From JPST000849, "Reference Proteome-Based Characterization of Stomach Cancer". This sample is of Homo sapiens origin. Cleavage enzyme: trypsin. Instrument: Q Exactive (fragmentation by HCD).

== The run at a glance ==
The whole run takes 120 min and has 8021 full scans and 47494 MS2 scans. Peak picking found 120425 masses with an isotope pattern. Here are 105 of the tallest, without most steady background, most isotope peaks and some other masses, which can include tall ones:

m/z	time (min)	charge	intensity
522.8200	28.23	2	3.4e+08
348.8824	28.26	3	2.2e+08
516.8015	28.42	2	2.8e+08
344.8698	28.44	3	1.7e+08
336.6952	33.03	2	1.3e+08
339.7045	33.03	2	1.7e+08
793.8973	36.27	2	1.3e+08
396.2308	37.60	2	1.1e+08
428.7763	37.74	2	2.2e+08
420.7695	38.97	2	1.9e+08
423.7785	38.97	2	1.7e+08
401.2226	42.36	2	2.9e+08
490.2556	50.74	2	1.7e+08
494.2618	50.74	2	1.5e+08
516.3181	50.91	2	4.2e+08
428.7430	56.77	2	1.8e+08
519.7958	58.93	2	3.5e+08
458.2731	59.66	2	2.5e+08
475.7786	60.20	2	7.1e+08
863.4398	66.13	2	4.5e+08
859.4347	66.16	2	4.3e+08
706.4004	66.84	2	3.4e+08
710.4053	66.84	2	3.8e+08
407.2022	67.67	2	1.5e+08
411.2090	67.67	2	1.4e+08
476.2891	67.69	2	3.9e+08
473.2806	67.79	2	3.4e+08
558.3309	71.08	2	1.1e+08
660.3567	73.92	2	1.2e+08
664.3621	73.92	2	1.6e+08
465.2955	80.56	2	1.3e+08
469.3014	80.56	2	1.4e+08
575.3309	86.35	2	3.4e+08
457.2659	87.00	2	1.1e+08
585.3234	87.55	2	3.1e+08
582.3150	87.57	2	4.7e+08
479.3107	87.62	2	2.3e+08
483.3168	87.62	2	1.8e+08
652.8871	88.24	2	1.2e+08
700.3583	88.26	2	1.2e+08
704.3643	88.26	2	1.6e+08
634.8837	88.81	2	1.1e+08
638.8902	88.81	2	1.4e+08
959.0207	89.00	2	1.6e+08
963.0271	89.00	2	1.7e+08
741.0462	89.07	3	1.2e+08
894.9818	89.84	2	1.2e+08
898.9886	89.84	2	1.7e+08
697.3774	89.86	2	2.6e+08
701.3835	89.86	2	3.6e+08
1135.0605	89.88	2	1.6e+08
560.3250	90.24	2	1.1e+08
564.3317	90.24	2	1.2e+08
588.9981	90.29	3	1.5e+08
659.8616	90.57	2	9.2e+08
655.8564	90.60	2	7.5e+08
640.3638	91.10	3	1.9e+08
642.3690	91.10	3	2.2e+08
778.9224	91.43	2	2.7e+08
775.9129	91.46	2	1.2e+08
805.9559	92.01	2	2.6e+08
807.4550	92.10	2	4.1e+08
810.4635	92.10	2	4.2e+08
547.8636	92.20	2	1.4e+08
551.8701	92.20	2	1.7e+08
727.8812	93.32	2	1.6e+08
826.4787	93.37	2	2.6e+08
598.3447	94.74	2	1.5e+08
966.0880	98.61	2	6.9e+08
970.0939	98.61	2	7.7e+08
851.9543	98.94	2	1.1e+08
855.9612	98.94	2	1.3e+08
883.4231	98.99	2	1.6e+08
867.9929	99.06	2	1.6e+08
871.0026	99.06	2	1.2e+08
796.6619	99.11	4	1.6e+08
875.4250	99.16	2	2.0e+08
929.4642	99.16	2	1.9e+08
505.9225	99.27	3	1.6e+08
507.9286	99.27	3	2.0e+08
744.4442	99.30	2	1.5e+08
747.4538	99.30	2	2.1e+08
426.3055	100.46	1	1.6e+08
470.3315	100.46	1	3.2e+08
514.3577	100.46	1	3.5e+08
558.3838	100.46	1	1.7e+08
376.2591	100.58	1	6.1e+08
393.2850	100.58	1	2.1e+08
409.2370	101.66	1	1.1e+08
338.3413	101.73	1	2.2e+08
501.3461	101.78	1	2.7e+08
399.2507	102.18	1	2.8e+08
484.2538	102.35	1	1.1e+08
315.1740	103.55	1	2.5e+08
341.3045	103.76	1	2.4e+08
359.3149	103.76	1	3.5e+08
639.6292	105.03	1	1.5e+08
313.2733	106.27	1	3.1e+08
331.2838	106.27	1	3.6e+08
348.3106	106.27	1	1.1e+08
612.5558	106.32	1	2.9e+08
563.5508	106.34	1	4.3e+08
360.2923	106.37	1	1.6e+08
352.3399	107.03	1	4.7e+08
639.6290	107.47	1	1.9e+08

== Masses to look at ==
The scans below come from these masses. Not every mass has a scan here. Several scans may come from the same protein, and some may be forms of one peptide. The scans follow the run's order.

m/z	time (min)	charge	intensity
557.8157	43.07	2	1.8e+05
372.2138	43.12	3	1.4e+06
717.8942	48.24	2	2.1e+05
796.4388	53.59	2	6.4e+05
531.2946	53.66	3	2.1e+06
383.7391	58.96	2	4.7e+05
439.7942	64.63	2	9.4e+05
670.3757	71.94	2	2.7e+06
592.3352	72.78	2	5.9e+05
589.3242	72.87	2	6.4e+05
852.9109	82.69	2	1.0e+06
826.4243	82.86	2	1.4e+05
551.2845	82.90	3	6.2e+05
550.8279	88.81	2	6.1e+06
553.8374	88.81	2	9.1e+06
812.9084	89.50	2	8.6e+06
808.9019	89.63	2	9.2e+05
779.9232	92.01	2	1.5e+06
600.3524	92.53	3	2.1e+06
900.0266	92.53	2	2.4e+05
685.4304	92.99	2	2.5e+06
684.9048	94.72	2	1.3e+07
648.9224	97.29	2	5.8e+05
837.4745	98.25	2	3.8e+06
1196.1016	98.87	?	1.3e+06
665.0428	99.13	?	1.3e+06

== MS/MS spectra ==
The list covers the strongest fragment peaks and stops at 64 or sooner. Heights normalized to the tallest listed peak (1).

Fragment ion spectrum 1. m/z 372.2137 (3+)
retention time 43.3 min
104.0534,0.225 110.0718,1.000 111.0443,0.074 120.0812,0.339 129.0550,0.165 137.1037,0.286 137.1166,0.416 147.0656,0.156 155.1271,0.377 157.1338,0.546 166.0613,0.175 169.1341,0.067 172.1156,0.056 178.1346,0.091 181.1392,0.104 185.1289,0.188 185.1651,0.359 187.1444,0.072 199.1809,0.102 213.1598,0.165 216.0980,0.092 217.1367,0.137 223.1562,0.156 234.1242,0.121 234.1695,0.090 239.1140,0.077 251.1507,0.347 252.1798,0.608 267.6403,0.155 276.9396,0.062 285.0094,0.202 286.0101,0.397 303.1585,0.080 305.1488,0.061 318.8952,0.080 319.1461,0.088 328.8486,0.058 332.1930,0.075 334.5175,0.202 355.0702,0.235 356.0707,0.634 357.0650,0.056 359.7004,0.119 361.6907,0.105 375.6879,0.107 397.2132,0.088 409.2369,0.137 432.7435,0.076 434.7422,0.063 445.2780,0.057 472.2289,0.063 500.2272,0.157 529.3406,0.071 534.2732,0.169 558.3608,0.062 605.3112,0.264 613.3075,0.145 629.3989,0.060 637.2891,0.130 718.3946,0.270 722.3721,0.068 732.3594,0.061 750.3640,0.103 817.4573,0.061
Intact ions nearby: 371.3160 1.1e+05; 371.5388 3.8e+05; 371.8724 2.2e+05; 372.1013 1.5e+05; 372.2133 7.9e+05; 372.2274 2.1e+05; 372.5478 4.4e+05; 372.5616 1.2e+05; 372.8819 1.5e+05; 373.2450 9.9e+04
Proposed peptide: LHTNFHIPK[Label:13C(6)15N(2)]
Est. probability: 98%
Source protein: Tyrosine-protein kinase BAZ1B (BAZ1B, Q9UIG0)
Assigned peaks: 110.0718 = imm H, 252.1798 = y2, 137.1166 = y1-H2O, 155.1271 = y1, 251.1507 = b2, 120.0812 = imm F, 334.5175 = y8+++, 500.2272 = int. HTNF, 223.1562 = a2, 613.3075 = b5, 375.6879 = b6++, 750.3640 = b6, 234.1695 = y2-H2O, 432.7435 = y7++, 722.3721 = a6, 732.3594 = b6-H2O

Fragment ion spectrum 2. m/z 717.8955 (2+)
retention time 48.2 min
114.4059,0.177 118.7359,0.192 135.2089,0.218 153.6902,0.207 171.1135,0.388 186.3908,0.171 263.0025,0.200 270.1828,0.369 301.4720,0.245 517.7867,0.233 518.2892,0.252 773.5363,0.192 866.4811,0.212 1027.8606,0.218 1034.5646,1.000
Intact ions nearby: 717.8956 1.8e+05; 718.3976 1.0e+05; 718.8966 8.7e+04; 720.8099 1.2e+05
Proposed peptide: VAVMPAGSQQVSVR[Label:13C(6)]
Est. probability: 90%
Source protein: Starch-binding domain-containing protein 1 (STBD1, O95210)
Assigned peaks: 1034.5646 = y10, 171.1135 = b2, 270.1828 = b3, 518.2892 = y10++ isotope, 517.7867 = y10++, 866.4811 = y8

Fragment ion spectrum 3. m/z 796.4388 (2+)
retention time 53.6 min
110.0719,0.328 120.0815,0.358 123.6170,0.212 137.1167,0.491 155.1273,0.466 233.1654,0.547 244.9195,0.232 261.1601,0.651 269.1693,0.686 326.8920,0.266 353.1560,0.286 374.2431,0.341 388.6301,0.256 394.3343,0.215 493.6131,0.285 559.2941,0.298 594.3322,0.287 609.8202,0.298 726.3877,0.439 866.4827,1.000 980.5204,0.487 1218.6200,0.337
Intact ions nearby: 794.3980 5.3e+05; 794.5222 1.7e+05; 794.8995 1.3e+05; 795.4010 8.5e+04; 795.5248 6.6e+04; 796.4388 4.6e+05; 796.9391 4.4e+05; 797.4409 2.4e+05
Proposed peptide: FLITHNPTNATLNK[Label:13C(6)15N(2)]
Est. probability: 99%
Source protein: Protein tyrosine phosphatase type IVA 1 (PTP4A1, Q93096) (or a close relative)
Assigned peaks: 866.4827 = y8, 269.1693 = y2, 261.1601 = b2, 233.1654 = a2, 137.1167 = y1-H2O, 980.5204 = y9, 155.1273 = y1, 726.3877 = b6, 120.0815 = imm F, 374.2431 = b3, 1218.6200 = y11, 110.0719 = imm H, 609.8202 = y11++, 559.2941 = y10++, 594.3322 = b5-H2O, 353.1560 = int. THN

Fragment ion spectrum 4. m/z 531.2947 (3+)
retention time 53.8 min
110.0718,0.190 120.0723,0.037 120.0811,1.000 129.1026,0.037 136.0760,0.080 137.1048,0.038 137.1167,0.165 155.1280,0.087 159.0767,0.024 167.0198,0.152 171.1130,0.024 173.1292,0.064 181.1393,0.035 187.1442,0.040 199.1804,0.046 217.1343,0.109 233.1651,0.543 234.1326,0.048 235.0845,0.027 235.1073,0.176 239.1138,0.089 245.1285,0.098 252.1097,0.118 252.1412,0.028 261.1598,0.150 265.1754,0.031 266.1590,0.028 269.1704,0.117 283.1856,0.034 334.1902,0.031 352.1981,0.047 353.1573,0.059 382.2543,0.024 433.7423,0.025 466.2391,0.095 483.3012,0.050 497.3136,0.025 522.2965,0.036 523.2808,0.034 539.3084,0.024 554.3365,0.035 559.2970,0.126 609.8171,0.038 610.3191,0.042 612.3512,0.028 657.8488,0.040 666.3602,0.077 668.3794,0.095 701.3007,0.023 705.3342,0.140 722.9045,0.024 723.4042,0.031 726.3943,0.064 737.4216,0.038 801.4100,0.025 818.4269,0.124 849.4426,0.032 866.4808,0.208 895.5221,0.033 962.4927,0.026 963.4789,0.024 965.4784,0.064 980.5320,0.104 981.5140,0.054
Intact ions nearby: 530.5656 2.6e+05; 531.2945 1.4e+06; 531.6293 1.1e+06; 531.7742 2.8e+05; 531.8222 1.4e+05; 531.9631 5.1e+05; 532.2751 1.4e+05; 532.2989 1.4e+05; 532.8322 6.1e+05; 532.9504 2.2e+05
Same neutral mass as scan 3, in a different charge state and at about the same time. Shared peaks include scan 3's b2, b6, y1, y2, y8, y9, y10++ and y11++.
Proposed peptide: FLITHNPTNATLNK[Label:13C(6)15N(2)]
Est. probability: 99%
Source protein: Protein tyrosine phosphatase type IVA 1 (PTP4A1, Q93096) (or a close relative)
Assigned peaks: 120.0811 = imm F, 233.1651 = a2, 866.4808 = y8, 110.0718 = imm H, 137.1167 = y1-H2O, 261.1598 = b2, 559.2970 = y10++, 252.1097 = int. HN, 269.1704 = y2, 980.5320 = y9, 466.2391 = int. ITHN, 668.3794 = y6, 239.1138 = int. TH, 155.1280 = y1, 666.3602 = y12++, 726.3943 = b6, 353.1573 = int. THN, 483.3012 = y4, 352.1981 = int. ITH, 610.3191 = y11++ isotope, 657.8488 = y12-NH3++, 609.8171 = y11++, 554.3365 = y5, 723.4042 = y13++ isotope, 334.1902 = int. ITH-H2O, 612.3512 = b5, 252.1412 = y2-NH3, 433.7423 = y8++, 382.2543 = y3, 722.9045 = y13++

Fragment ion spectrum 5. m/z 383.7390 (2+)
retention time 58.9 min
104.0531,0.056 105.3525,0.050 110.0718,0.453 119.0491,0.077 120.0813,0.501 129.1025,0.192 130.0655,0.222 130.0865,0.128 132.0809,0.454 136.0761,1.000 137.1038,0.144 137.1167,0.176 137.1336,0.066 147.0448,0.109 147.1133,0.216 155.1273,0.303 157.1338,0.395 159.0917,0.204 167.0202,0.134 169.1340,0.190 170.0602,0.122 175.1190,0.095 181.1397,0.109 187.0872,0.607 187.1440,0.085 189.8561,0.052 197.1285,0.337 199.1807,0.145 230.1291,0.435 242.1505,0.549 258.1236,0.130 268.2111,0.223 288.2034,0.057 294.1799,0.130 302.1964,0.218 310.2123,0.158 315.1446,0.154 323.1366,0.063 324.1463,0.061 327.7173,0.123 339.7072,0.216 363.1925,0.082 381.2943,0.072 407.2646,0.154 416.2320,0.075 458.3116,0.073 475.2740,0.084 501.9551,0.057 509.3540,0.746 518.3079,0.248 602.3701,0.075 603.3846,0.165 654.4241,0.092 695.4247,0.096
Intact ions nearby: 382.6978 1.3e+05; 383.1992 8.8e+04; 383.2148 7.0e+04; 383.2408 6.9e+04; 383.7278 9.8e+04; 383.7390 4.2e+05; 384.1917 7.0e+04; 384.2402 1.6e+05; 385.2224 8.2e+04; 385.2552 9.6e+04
Proposed peptide: AWGALIK[Label:13C(6)15N(2)]
Est. probability: 99%
Source protein: Nuclear cap-binding protein subunit 3 (NCBP3, Q53F19)
Assigned peaks: 509.3540 = y5, 242.1505 = int. GAL, 230.1291 = a2, 155.1273 = y1, 268.2111 = y2, 339.7072 = y6-NH3++, 159.0917 = imm W, 137.1167 = y1-H2O, 315.1446 = b3, 258.1236 = b2, 381.2943 = y3

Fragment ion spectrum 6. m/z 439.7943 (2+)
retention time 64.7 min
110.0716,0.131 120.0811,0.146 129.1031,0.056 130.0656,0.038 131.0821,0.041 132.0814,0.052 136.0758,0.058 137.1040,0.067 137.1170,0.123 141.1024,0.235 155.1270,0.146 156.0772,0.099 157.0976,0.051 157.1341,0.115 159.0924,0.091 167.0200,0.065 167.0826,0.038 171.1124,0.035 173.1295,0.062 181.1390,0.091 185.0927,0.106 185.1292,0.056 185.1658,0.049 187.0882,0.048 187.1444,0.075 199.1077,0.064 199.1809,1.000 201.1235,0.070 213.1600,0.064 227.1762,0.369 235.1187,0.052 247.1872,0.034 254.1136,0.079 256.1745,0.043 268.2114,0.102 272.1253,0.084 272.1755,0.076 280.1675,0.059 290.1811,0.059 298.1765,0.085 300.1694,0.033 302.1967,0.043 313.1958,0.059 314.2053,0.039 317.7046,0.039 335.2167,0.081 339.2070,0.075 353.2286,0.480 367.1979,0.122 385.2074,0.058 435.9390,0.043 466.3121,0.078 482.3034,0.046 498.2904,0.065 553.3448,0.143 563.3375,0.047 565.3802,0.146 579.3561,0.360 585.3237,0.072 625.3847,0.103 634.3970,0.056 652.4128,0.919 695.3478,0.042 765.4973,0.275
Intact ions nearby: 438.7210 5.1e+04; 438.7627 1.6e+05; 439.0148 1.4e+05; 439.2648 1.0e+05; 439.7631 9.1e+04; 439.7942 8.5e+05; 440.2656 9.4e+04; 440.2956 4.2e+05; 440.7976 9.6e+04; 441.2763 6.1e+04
Proposed peptide: LLVSLPTK[Label:13C(6)15N(2)]
Est. probability: 99%
Source protein: Arf-GAP with Rho-GAP domain, ANK repeat and PH domain-containing protein 1 (ARAP1, Q96P48)
Assigned peaks: 199.1809 = a2, 652.4128 = y6, 353.2286 = y3, 227.1762 = b2, 765.4973 = y7, 155.1270 = y1, 553.3448 = y5, 137.1170 = y1-H2O, 298.1765 = int. SLP, 335.2167 = y3-H2O, 466.3121 = y4, 201.1235 = int. SL, 199.1077 = int. PT, 213.1600 = int. LV, 173.1295 = int. SL-CO, 280.1675 = int. SLP-H2O, 634.3970 = y6-H2O, 185.1658 = int. LV-CO, 256.1745 = y2, 317.7046 = y6-H2O++, 171.1124 = int. PT-CO

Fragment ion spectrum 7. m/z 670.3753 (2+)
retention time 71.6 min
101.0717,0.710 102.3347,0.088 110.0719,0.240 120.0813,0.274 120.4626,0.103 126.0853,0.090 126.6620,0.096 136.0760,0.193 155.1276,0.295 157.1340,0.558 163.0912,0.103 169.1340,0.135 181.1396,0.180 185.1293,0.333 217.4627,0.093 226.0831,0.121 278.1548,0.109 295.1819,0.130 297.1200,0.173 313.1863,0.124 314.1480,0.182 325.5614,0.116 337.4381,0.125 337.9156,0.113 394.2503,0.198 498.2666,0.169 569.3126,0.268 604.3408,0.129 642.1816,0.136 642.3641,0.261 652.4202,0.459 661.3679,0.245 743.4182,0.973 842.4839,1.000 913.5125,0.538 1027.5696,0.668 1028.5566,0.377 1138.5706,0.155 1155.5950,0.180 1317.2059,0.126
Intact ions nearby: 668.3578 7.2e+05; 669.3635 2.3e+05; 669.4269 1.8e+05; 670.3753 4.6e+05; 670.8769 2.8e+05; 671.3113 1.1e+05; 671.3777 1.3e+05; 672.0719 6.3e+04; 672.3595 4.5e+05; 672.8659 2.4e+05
Proposed peptide: ALQNAVTTFVNR[Label:13C(6)]
Est. probability: 99%
Source protein: Hepatocyte growth factor-regulated tyrosine kinase substrate (HGS, O14964)
Assigned peaks: 842.4839 = y7, 743.4182 = y6, 101.0717 = imm Q, 1027.5696 = y9, 157.1340 = a2, 913.5125 = y8, 1028.5566 = b10-NH3, 185.1293 = b2, 120.0813 = imm F, 569.3126 = y10-H2O++, 642.3641 = y5, 661.3679 = prec-H2O++, 394.2503 = y3, 314.1480 = int. QNA, 181.1396 = y1, 498.2666 = b5, 295.1819 = y2, 313.1863 = b3, 278.1548 = y2-NH3

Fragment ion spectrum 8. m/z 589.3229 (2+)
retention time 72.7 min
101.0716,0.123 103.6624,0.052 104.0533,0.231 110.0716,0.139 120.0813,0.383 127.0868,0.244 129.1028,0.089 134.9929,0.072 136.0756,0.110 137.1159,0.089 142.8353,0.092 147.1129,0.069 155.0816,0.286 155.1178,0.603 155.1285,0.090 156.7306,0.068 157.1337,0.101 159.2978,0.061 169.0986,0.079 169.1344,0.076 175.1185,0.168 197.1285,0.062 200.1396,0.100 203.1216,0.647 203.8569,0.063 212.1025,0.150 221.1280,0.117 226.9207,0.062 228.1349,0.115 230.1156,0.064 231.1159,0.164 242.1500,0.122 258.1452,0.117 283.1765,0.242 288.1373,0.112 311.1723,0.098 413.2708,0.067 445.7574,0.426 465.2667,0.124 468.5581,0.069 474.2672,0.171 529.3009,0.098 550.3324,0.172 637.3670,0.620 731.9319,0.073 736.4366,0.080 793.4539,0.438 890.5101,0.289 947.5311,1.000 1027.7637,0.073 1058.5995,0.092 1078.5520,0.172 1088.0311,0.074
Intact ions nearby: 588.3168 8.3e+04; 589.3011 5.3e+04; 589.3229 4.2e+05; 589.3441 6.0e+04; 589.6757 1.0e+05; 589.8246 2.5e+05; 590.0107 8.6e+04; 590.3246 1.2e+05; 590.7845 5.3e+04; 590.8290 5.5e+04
Proposed peptide: VMGPGVSYLVR
Est. probability: 99%
Source protein: SHC-transforming protein 1 (SHC1, P29353)
Assigned peaks: 947.5311 = y9, 203.1216 = a2, 637.3670 = y5, 793.4539 = y7, 445.7574 = y8++, 890.5101 = y8, 155.0816 = int. GP, 127.0868 = int. GP-CO, 104.0533 = imm M, 550.3324 = y4, 474.2672 = y9++, 175.1185 = y1, 231.1159 = b2, 212.1025 = int. GPG, 465.2667 = y9-H2O++, 288.1373 = b3, 136.0756 = imm Y, 311.1723 = int. GPGV, 736.4366 = y6

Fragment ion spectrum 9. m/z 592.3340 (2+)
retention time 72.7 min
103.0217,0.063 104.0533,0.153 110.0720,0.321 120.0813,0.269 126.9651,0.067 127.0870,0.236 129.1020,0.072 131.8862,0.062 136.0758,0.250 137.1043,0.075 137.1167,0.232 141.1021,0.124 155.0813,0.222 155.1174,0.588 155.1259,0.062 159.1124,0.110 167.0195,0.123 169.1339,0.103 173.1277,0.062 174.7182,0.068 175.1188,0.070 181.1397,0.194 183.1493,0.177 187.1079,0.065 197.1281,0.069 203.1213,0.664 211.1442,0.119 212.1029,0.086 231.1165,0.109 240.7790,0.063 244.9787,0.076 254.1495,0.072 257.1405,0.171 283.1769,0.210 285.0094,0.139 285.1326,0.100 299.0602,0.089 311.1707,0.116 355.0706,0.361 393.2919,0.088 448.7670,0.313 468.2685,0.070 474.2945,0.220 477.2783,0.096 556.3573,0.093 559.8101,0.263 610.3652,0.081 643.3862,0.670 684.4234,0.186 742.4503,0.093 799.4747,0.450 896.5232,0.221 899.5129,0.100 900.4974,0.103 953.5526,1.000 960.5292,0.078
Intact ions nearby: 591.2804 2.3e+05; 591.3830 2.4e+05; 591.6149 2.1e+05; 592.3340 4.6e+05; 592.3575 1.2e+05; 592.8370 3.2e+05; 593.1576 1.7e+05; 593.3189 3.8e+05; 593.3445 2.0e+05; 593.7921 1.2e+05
Against scan 8, the neutral mass is about 6.02 Da heavier. Recurring here: that scan's b2. Shifted by that mass: scan 8's y1 to 181.1397, y4 to 556.3573, y5 to 643.3862, y6 to 742.4503, y7 to 799.4747.
Proposed peptide: VMGPGVSYLVR[Label:13C(6)]
Est. probability: 99%
Source protein: SHC-transforming protein 1 (SHC1, P29353)
Assigned peaks: 953.5526 = y9, 643.3862 = y5, 203.1213 = a2, 799.4747 = y7, 448.7670 = y8++, 136.0758 = imm Y, 127.0870 = int. GP-CO, 155.0813 = int. GP, 896.5232 = y8, 181.1397 = y1, 104.0533 = imm M, 311.1707 = int. GPGV, 159.1124 = int. VS-CO, 231.1165 = b2, 477.2783 = y9++, 742.4503 = y6, 556.3573 = y4, 393.2919 = y3, 212.1029 = int. GPG, 254.1495 = int. PGV, 468.2685 = y9-H2O++, 187.1079 = int. VS

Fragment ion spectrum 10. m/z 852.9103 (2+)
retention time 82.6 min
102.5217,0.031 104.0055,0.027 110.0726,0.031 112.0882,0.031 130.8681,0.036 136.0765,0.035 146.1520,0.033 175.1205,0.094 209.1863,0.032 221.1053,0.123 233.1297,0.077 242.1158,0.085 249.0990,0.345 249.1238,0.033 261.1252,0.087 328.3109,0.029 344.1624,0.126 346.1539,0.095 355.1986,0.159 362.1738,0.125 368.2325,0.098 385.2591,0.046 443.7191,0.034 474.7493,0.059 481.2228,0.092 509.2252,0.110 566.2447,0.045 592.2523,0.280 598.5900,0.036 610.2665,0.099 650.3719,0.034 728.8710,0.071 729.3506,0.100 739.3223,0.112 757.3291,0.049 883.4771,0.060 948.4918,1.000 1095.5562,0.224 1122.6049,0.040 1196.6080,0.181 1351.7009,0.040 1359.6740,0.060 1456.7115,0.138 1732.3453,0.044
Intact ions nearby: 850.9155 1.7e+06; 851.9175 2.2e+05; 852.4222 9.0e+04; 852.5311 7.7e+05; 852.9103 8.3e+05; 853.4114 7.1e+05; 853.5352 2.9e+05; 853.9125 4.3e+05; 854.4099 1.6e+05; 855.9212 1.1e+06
Proposed peptide: [Gln->pyro-Glu]-QHPYTFPGGSGTVFAR
Est. probability: 90%
Source protein: Polypeptide N-acetylgalactosaminyltransferase 2 (GALNT2, Q10471)
Assigned peaks: 948.4918 = y10, 249.0990 = b2, 592.2523 = b5-H2O, 1095.5562 = y11, 1196.6080 = y12, 1456.7115 = y14, 344.1624 = int. PYT-H2O, 362.1738 = int. PYT, 221.1053 = a2, 739.3223 = b6-H2O, 610.2665 = b5, 346.1539 = b3, 175.1205 = y1, 261.1252 = int. PY, 233.1297 = int. PY-CO, 728.8710 = y14++, 1359.6740 = y13, 474.7493 = y10++, 757.3291 = b6, 136.0765 = imm Y, 650.3719 = y6, 249.1238 = int. TF, 112.0882 = imm R-NH3, 110.0726 = imm H

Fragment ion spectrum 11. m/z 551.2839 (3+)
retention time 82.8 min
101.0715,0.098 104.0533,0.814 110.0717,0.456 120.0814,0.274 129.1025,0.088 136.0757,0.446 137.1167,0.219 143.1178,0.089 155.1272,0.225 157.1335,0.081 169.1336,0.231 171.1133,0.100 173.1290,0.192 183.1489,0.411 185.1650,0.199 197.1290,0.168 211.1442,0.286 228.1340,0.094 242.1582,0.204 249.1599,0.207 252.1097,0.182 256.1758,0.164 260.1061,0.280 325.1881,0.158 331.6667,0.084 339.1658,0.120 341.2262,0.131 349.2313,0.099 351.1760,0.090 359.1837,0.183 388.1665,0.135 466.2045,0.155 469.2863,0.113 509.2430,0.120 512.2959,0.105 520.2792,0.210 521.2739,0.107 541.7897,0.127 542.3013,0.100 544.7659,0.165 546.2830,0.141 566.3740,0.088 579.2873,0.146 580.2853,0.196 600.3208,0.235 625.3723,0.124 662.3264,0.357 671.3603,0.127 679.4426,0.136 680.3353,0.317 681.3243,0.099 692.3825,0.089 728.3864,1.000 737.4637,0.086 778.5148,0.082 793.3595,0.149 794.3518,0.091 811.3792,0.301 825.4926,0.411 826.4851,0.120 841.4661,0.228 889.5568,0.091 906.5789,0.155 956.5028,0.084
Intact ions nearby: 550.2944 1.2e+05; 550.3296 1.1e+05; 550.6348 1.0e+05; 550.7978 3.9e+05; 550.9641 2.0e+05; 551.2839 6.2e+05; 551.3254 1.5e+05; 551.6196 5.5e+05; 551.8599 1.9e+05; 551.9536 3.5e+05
Proposed peptide: GGHVDLTMLGAMQVSK[Label:13C(6)15N(2)]
Est. probability: 99%
Source protein: Succinyl-CoA:3-ketoacid coenzyme A transferase 1, mitochondrial (OXCT1, P55809)
Assigned peaks: 728.3864 = y7, 104.0533 = imm M, 110.0717 = imm H, 662.3264 = b7-H2O, 680.3353 = b7, 811.3792 = b8, 260.1061 = int. MQ, 600.3208 = y5, 841.4661 = y8, 155.1272 = y1, 137.1167 = y1-H2O, 242.1582 = y2, 252.1097 = b3, 466.2045 = b5, 793.3595 = b8-H2O, 579.2873 = b6, 388.1665 = int. GAMQ, 341.2262 = y3, 671.3603 = y6, 469.2863 = y4, 171.1133 = int. LG, 101.0715 = imm Q, 228.1340 = int. QV, 351.1760 = b4, 143.1178 = int. LG-CO, 331.6667 = b7-H2O++

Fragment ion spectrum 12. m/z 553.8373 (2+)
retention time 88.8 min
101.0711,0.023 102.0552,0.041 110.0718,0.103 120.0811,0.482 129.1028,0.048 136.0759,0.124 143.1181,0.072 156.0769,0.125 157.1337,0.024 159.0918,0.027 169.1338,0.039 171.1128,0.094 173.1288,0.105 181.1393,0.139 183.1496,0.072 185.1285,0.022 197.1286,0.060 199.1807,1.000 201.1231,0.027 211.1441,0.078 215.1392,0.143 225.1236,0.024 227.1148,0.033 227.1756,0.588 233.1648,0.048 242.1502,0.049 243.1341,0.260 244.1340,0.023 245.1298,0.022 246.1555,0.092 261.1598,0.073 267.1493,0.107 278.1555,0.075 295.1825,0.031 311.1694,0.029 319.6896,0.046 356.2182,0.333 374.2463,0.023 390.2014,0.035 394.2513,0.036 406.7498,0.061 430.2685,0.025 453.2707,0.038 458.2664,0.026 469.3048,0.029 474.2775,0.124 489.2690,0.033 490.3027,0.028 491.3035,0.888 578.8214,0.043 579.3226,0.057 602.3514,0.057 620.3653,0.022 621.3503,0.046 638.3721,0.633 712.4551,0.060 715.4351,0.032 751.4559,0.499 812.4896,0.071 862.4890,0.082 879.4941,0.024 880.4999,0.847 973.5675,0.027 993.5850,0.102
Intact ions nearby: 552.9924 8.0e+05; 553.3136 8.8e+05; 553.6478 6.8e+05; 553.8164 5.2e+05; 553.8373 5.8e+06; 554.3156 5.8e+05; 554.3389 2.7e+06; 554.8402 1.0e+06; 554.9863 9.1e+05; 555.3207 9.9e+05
Proposed peptide: LLELFPVNR[Label:13C(6)]
Est. probability: 99%
Source protein: eIF5-mimic protein 1 (BZW2, Q9Y6E2)
Assigned peaks: 199.1807 = a2, 491.3035 = y4, 880.4999 = y7, 638.3721 = y5, 227.1756 = b2, 751.4559 = y6, 120.0811 = imm F, 356.2182 = b3, 243.1341 = int. LE, 215.1392 = int. LE-CO, 181.1393 = y1, 474.2775 = y4-NH3, 993.5850 = y8, 246.1555 = y4++, 862.4890 = y7-H2O, 278.1555 = y2-NH3, 261.1598 = int. LF, 812.4896 = b7, 197.1286 = int. PV, 233.1648 = int. LF-CO, 319.6896 = y5++, 621.3503 = y5-NH3, 102.0552 = imm E, 169.1338 = int. PV-CO, 394.2513 = y3, 390.2014 = int. ELF, 295.1825 = y2, 311.1694 = int. PVN, 469.3048 = b4, 225.1236 = int. LE-H2O, 245.1298 = int. FP

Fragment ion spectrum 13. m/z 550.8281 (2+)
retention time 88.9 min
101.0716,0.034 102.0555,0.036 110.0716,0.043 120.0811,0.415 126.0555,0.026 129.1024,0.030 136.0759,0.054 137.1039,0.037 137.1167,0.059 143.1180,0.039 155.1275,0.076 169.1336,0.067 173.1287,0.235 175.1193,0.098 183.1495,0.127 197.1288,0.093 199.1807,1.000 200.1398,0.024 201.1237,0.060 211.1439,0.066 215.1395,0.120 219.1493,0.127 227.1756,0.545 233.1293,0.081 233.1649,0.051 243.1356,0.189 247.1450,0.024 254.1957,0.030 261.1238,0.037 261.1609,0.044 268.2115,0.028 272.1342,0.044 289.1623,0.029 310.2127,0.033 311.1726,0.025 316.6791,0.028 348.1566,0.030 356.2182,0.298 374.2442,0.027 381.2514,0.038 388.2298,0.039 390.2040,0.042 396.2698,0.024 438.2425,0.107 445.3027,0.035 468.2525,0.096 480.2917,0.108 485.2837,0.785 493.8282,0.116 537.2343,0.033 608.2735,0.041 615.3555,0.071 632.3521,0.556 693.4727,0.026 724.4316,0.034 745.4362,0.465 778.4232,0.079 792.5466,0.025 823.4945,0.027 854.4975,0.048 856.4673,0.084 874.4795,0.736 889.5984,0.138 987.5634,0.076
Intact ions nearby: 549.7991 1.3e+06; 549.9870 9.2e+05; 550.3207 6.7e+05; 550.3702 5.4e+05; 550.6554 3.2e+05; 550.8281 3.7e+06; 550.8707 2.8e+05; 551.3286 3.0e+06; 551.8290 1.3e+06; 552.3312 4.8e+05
Against scan 12, the neutral mass is about 6.02 Da lighter. Shared peaks include that scan's b2 and b3. Moved by the same mass: that scan's y1 to 175.1193, y2 to 289.1623, y3 to 388.2298, y4 to 485.2837, y5 to 632.3521.
Proposed peptide: LLELFPVNR
Est. probability: 99%
Source protein: eIF5-mimic protein 1 (BZW2, Q9Y6E2)
Assigned peaks: 199.1807 = a2, 485.2837 = y4, 874.4795 = y7, 632.3521 = y5, 227.1756 = b2, 745.4362 = y6, 120.0811 = imm F, 356.2182 = b3, 243.1356 = int. LE, 215.1395 = int. LE-CO, 175.1193 = y1, 468.2525 = y4-NH3, 197.1288 = int. PV, 856.4673 = y7-H2O, 987.5634 = y8, 169.1336 = int. PV-CO, 233.1649 = int. LF-CO, 272.1342 = y2-NH3, 261.1609 = int. LF, 390.2040 = int. ELF, 388.2298 = y3, 102.0555 = imm E, 289.1623 = y2, 316.6791 = y5++, 311.1726 = int. PVN

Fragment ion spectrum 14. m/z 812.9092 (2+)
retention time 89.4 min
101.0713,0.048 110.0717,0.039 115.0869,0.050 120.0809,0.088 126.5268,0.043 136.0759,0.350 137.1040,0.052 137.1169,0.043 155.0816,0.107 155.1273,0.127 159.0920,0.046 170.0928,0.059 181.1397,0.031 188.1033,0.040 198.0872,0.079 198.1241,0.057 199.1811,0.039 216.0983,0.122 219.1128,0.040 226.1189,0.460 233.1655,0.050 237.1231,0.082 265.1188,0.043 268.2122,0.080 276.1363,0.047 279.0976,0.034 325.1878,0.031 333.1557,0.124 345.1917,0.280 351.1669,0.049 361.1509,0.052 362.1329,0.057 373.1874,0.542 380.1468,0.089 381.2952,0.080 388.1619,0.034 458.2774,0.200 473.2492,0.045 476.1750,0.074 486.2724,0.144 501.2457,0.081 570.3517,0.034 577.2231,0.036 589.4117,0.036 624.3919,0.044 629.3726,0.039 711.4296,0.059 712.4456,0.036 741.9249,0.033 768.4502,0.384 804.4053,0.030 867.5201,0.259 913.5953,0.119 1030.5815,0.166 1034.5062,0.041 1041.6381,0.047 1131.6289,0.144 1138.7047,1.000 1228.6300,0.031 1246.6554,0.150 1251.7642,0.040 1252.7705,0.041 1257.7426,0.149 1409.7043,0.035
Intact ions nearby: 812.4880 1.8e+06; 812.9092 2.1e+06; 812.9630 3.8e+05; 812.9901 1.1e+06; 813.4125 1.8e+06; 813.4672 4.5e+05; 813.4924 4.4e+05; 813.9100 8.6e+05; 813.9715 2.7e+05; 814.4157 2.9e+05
Proposed peptide: GGTYDTYVGSGWLIK[Label:13C(6)15N(2)]
Est. probability: 99%
Source protein: Peptidyl-prolyl cis-trans isomerase FKBP10 (FKBP10, Q96AY3)
Assigned peaks: 768.4502 = y7, 136.0759 = imm Y, 867.5201 = y8, 1030.5815 = y9, 1246.6554 = y11, 1131.6289 = y10, 155.1273 = y1, 216.0983 = b3, 380.1468 = int. TYD, 381.2952 = y3, 268.2122 = y2, 198.0872 = b3-H2O, 476.1750 = b5-H2O, 711.4296 = y6, 362.1329 = int. TYD-H2O, 361.1509 = b4-H2O, 159.0920 = imm W, 624.3919 = y5, 137.1169 = y1-H2O, 188.1033 = a3, 577.2231 = b6-H2O, 388.1619 = int. GSGW

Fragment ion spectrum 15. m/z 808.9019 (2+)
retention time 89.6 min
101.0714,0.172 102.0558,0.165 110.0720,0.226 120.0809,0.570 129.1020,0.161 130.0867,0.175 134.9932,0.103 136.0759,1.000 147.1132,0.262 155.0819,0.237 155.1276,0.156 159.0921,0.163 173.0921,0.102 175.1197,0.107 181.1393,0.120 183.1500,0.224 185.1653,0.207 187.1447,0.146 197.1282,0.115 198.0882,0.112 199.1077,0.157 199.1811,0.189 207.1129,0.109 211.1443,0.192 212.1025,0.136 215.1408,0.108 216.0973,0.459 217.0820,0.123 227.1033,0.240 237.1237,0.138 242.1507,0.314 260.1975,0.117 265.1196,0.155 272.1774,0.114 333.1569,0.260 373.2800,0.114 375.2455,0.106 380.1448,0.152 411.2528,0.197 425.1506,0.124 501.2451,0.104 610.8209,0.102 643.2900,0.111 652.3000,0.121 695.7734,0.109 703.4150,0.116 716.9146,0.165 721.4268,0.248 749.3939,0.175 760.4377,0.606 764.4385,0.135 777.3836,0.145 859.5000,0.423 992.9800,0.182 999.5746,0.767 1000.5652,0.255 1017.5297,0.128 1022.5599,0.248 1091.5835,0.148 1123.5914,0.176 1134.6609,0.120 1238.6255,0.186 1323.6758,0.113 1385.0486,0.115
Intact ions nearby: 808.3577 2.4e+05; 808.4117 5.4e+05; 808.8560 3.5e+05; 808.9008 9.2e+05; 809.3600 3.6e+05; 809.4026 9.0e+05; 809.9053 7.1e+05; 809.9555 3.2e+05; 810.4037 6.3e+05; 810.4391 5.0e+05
Relative to scan 14, the neutral mass is about 8.01 Da lighter. Recurring here: that scan's b3. Moved by the same mass: that scan's y1 to 147.1132, y2 to 260.1975, y3 to 373.2800, y6 to 703.4150, y7 to 760.4377.
Proposed peptide: GGTYDTYVGSGWLIK
Est. probability: 99%
Source protein: Peptidyl-prolyl cis-trans isomerase FKBP10 (FKBP10, Q96AY3)
Assigned peaks: 136.0759 = imm Y, 760.4377 = y7, 216.0973 = b3, 859.5000 = y8, 147.1132 = y1, 1022.5599 = y9, 1238.6255 = y11, 130.0867 = y1-NH3, 159.0921 = imm W, 129.1020 = y1-H2O, 380.1448 = int. TYD, 260.1975 = y2, 703.4150 = y6, 373.2800 = y3, 198.0882 = b3-H2O, 610.8209 = y11-H2O++

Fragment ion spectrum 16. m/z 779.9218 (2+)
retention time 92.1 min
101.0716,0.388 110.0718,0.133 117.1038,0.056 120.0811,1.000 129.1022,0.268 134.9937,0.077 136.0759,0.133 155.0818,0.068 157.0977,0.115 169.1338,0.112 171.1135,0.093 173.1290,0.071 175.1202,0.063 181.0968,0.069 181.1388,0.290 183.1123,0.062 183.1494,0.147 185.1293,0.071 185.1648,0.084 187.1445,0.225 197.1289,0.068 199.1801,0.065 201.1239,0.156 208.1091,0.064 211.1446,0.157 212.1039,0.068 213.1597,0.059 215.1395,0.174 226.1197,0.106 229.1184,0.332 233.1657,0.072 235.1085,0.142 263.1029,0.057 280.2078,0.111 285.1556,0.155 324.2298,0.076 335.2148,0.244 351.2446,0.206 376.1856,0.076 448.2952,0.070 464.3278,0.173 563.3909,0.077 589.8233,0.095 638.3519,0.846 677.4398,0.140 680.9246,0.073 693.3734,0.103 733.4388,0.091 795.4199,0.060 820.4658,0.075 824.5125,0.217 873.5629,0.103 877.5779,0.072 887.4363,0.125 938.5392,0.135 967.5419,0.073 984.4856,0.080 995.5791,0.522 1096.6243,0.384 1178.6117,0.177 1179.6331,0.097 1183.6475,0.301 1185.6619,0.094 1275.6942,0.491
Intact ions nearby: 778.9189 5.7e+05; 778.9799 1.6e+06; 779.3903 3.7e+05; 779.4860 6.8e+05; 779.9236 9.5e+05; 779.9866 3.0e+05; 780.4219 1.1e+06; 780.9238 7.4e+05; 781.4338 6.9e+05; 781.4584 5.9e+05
Proposed peptide: LDFSTGNFNVLAVR[Label:13C(6)]
Est. probability: 99%
Source protein: Translocating chain-associated membrane protein 1 (TRAM1, Q15629)
Assigned peaks: 120.0811 = imm F, 995.5791 = y9, 1096.6243 = y10, 229.1184 = b2, 1183.6475 = y11, 181.1388 = y1, 824.5125 = y7, 351.2446 = y3, 464.3278 = y4, 201.1239 = a2, 677.4398 = y6, 938.5392 = y8, 280.2078 = y2, 563.3909 = y5, 376.1856 = b3

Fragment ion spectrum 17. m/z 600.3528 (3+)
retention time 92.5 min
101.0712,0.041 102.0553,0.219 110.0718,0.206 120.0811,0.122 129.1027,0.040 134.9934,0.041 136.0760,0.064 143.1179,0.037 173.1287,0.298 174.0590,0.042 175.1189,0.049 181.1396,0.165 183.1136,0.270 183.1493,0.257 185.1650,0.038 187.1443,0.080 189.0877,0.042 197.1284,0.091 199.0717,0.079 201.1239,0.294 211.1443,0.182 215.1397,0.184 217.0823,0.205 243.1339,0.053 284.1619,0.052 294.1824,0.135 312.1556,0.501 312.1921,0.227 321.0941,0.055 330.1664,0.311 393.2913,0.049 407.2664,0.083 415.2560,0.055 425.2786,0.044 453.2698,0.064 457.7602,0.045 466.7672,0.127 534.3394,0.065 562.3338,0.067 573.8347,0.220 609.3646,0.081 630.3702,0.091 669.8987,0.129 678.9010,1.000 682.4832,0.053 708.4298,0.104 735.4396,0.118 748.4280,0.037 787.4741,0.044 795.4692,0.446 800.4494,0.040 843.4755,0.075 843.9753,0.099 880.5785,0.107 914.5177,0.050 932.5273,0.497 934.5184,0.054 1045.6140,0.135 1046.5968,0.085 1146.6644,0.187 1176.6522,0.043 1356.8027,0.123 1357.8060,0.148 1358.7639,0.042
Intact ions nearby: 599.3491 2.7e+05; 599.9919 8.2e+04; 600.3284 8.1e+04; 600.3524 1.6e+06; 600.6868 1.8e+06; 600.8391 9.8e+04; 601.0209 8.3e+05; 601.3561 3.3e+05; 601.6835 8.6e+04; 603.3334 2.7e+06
Proposed peptide: LSEIPLTLHSVSELVR[Label:13C(6)]
Est. probability: 99%
Source protein: Tyrosine-protein kinase BAZ1B (BAZ1B, Q9UIG0)
Assigned peaks: 678.9010 = y12++, 312.1556 = b3-H2O, 932.5273 = y8, 795.4692 = y7, 330.1664 = b3, 173.1287 = a2, 201.1239 = b2, 183.1136 = b2-H2O, 183.1493 = int. IP-CO, 312.1921 = int. PLT, 573.8347 = y10++, 102.0553 = imm E, 110.0718 = imm H, 217.0823 = int. SE, 1146.6644 = y10, 215.1397 = int. LT, 211.1443 = int. IP, 181.1396 = y1, 1357.8060 = y12 isotope, 294.1824 = int. PLT-H2O, 1045.6140 = y9, 669.8987 = y12-H2O++, 466.7672 = y8++, 1356.8027 = y12, 735.4396 = y13++, 708.4298 = y6, 843.9753 = y15++ isotope, 197.1284 = int. LT-H2O, 630.3702 = y11++, 609.3646 = y5, 187.1443 = int. LT-CO, 199.0717 = int. SE-H2O, 843.4755 = y15++, 562.3338 = int. PLTLH, 453.2698 = int. EIPL, 243.1339 = int. EI, 914.5177 = y8-H2O, 393.2913 = y3, 457.7602 = y8-H2O++, 425.2786 = int. IPLT, 189.0877 = int. SE-CO

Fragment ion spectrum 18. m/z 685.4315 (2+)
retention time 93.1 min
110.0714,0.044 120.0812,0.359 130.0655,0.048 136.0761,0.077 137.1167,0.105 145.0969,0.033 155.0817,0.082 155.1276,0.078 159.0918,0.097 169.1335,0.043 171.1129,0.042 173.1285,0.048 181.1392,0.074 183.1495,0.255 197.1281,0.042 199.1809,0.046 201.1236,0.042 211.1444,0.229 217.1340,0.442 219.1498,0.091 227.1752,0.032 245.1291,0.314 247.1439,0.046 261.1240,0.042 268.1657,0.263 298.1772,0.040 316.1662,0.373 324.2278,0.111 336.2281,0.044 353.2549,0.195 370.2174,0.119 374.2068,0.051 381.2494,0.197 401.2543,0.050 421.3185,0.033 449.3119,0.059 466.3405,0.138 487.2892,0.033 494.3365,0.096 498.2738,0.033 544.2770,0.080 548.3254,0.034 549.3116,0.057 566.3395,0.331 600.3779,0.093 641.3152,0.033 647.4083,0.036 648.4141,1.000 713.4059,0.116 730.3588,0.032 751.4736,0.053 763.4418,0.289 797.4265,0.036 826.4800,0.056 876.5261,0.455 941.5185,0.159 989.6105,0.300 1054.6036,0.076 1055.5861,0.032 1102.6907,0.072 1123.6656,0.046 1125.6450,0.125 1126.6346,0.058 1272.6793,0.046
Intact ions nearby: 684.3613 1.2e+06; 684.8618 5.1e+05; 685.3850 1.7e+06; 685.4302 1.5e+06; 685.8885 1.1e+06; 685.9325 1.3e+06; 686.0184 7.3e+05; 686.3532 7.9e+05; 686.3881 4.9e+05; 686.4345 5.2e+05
Proposed peptide: LGPLLLDPSLAVR[Label:13C(6)]
Est. probability: 99%
Source protein: HEAT repeat-containing protein 3 (HEATR3, Q7Z4Q2)
Assigned peaks: 648.4141 = y6, 876.5261 = y8, 989.6105 = y9, 763.4418 = y7, 268.1657 = b3, 381.2494 = b4, 353.2549 = a4, 466.3405 = a5, 324.2278 = int. PLL, 494.3365 = b5, 600.3779 = y11++, 181.1392 = y1, 1102.6907 = y10, 171.1129 = b2, 298.1772 = int. PSL

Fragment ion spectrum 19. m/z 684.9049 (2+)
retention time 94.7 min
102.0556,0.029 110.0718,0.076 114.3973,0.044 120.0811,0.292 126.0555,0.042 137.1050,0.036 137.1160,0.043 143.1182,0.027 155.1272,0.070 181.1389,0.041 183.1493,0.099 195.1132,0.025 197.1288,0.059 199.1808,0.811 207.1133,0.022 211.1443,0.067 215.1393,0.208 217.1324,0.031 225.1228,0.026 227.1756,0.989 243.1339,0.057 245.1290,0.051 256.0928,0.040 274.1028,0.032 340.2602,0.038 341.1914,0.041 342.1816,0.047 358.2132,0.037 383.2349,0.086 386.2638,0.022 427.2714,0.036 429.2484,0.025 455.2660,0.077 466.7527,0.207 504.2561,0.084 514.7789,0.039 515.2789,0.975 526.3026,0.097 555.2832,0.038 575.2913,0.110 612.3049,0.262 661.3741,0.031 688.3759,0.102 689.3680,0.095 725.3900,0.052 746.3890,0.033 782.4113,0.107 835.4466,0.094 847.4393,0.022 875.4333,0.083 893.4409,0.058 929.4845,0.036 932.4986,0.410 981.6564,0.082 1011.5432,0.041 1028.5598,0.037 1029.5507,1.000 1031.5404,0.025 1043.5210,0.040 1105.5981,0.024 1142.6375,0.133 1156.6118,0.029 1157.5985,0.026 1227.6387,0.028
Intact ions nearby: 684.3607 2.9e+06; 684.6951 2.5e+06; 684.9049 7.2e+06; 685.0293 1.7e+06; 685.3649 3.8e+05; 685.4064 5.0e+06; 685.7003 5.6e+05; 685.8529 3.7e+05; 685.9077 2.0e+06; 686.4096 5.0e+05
Proposed peptide: IIIPPFLAYGEK[Label:13C(6)15N(2)]
Est. probability: 99%
Source protein: Peptidyl-prolyl cis-trans isomerase FKBP10 (FKBP10, Q96AY3)
Assigned peaks: 1029.5507 = y9, 227.1756 = b2, 515.2789 = y9++, 199.1808 = a2, 932.4986 = y8, 120.0811 = imm F, 466.7527 = y8++, 1142.6375 = y10, 575.2913 = y5, 688.3759 = y6, 183.1493 = int. IP-CO, 526.3026 = int. PPFLA, 689.3680 = int. PPFLAY, 835.4466 = y7, 504.2561 = y4, 455.2660 = int. IPPF, 155.1272 = y1, 211.1443 = int. IP, 245.1290 = int. PF, 342.1816 = int. PPF, 137.1160 = y1-H2O, 1011.5432 = y9-H2O, 341.1914 = y3, 340.2602 = b3, 358.2132 = int. PFL, 217.1324 = int. PF-CO, 102.0556 = imm E, 429.2484 = int. PFLA, 195.1132 = int. PP

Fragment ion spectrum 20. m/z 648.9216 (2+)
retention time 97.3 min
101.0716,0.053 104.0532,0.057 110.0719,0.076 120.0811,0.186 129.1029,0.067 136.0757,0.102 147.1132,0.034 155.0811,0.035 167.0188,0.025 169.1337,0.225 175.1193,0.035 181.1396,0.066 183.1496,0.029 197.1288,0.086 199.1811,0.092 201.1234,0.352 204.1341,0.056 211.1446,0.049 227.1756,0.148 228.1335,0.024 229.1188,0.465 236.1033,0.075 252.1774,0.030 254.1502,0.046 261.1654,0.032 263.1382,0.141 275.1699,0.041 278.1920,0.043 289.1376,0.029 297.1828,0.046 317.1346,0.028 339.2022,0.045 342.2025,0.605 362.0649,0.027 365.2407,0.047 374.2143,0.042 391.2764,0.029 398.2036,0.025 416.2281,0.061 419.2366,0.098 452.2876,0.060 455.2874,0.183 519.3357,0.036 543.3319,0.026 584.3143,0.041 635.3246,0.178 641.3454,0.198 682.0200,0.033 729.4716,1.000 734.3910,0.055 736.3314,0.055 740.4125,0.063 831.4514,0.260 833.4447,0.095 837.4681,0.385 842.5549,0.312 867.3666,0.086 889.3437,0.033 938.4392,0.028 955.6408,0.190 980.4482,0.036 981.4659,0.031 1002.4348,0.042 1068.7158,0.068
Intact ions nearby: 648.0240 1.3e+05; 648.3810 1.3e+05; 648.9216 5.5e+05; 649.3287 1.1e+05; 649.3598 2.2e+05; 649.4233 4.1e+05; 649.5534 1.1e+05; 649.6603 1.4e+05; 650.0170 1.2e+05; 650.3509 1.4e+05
Proposed peptide: DILLLPLQLPR[Label:13C(6)]
Est. probability: 99%
Source protein: Ras and Rab interactor 1 (RIN1, Q13671)
Assigned peaks: 729.4716 = y6, 342.2025 = b3, 229.1188 = b2, 201.1234 = a2, 842.5549 = y7, 955.6408 = y8, 455.2874 = b4, 227.1756 = int. IL, 199.1811 = int. IL-CO, 1068.7158 = y9, 181.1396 = y1, 452.2876 = int. LPLQ, 101.0716 = imm Q, 211.1446 = int. LP, 365.2407 = y6++, 339.2022 = int. PLQ, 278.1920 = y2, 519.3357 = y4, 261.1654 = y2-NH3, 183.1496 = int. LP-CO, 391.2764 = y3

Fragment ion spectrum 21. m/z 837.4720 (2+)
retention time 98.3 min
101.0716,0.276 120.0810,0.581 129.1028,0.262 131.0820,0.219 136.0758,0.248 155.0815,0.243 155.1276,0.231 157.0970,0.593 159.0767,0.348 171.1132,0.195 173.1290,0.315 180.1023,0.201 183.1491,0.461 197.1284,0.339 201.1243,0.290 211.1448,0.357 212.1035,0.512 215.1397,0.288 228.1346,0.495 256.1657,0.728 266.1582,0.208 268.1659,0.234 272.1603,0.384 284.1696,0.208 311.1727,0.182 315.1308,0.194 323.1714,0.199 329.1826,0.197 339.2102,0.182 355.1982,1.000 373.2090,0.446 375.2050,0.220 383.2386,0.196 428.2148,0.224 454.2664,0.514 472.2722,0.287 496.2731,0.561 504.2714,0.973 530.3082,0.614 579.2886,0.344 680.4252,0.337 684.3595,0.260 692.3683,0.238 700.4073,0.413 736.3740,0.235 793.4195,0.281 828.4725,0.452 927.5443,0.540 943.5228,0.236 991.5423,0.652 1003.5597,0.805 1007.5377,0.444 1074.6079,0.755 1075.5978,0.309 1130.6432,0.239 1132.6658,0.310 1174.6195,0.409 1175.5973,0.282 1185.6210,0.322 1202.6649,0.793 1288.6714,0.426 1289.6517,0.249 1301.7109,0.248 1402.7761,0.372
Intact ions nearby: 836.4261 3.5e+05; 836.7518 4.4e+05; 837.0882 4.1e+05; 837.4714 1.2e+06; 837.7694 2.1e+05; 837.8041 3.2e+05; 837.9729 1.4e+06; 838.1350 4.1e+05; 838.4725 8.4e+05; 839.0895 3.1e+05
Proposed peptide: SALTVQFVQGIFVEK[Label:13C(6)15N(2)]
Est. probability: 99%
Source protein: Ras-related protein Rap-1A (RAP1A, P62834) (or a close relative)
Assigned peaks: 355.1982 = b4-H2O, 1202.6649 = y10, 1074.6079 = y9, 530.3082 = y4, 120.0810 = imm F, 927.5443 = y8, 454.2664 = b5-H2O, 828.4725 = y7, 373.2090 = b4, 700.4073 = y6, 272.1603 = b3, 1402.7761 = y12, 159.0767 = b2, 472.2722 = b5, 101.0716 = imm Q, 155.1276 = y1, 375.2050 = int. VQF, 131.0820 = a2, 284.1696 = y2, 266.1582 = y2-H2O, 329.1826 = int. TVQ, 383.2386 = y3, 311.1727 = int. TVQ-H2O

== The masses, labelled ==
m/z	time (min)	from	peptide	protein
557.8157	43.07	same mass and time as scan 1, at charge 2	LHTNFHIPK[Label:13C(6)15N(2)]	BAZ1B
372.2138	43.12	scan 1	LHTNFHIPK[Label:13C(6)15N(2)]	BAZ1B
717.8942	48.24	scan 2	VAVMPAGSQQVSVR[Label:13C(6)]	STBD1
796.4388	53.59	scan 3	FLITHNPTNATLNK[Label:13C(6)15N(2)]	PTP4A1 (or a close relative)
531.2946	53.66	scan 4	FLITHNPTNATLNK[Label:13C(6)15N(2)]	PTP4A1 (or a close relative)
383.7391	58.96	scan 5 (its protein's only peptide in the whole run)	AWGALIK[Label:13C(6)15N(2)]	NCBP3 (rests on one peptide)
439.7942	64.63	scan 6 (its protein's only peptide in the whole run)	LLVSLPTK[Label:13C(6)15N(2)]	ARAP1 (rests on one peptide)
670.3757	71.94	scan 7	ALQNAVTTFVNR[Label:13C(6)]	HGS
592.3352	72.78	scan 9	VMGPGVSYLVR[Label:13C(6)]	SHC1
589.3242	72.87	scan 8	VMGPGVSYLVR	SHC1
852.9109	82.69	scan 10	[Gln->pyro-Glu]-QHPYTFPGGSGTVFAR	GALNT2
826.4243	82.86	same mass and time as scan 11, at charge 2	GGHVDLTMLGAMQVSK[Label:13C(6)15N(2)]	OXCT1
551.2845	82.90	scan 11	GGHVDLTMLGAMQVSK[Label:13C(6)15N(2)]	OXCT1
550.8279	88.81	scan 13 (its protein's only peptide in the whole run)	LLELFPVNR	BZW2 (rests on one peptide)
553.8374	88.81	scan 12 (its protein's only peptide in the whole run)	LLELFPVNR[Label:13C(6)]	BZW2 (rests on one peptide)
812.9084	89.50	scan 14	GGTYDTYVGSGWLIK[Label:13C(6)15N(2)]	FKBP10
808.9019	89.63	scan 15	GGTYDTYVGSGWLIK	FKBP10
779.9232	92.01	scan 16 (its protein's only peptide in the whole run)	LDFSTGNFNVLAVR[Label:13C(6)]	TRAM1 (rests on one peptide)
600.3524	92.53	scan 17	LSEIPLTLHSVSELVR[Label:13C(6)]	BAZ1B
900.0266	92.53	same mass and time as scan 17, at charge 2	LSEIPLTLHSVSELVR[Label:13C(6)]	BAZ1B
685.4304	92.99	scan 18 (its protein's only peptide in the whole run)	LGPLLLDPSLAVR[Label:13C(6)]	HEATR3 (rests on one peptide)
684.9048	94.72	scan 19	IIIPPFLAYGEK[Label:13C(6)15N(2)]	FKBP10
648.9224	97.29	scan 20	DILLLPLQLPR[Label:13C(6)]	RIN1
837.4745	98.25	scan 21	SALTVQFVQGIFVEK[Label:13C(6)15N(2)]	RAP1A (or a close relative)
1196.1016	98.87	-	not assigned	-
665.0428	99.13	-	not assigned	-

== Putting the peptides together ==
- Scans 1 and 17: 2 peptides of Tyrosine-protein kinase BAZ1B (BAZ1B, Q9UIG0). These scans cover residues 378-386 and 678-693 of its 1483 residues.
- Scans 14, 15 and 19: 2 peptides of Peptidyl-prolyl cis-trans isomerase FKBP10 (FKBP10, Q96AY3). These scans cover residues 198-212 and 229-240 of its 582 residues.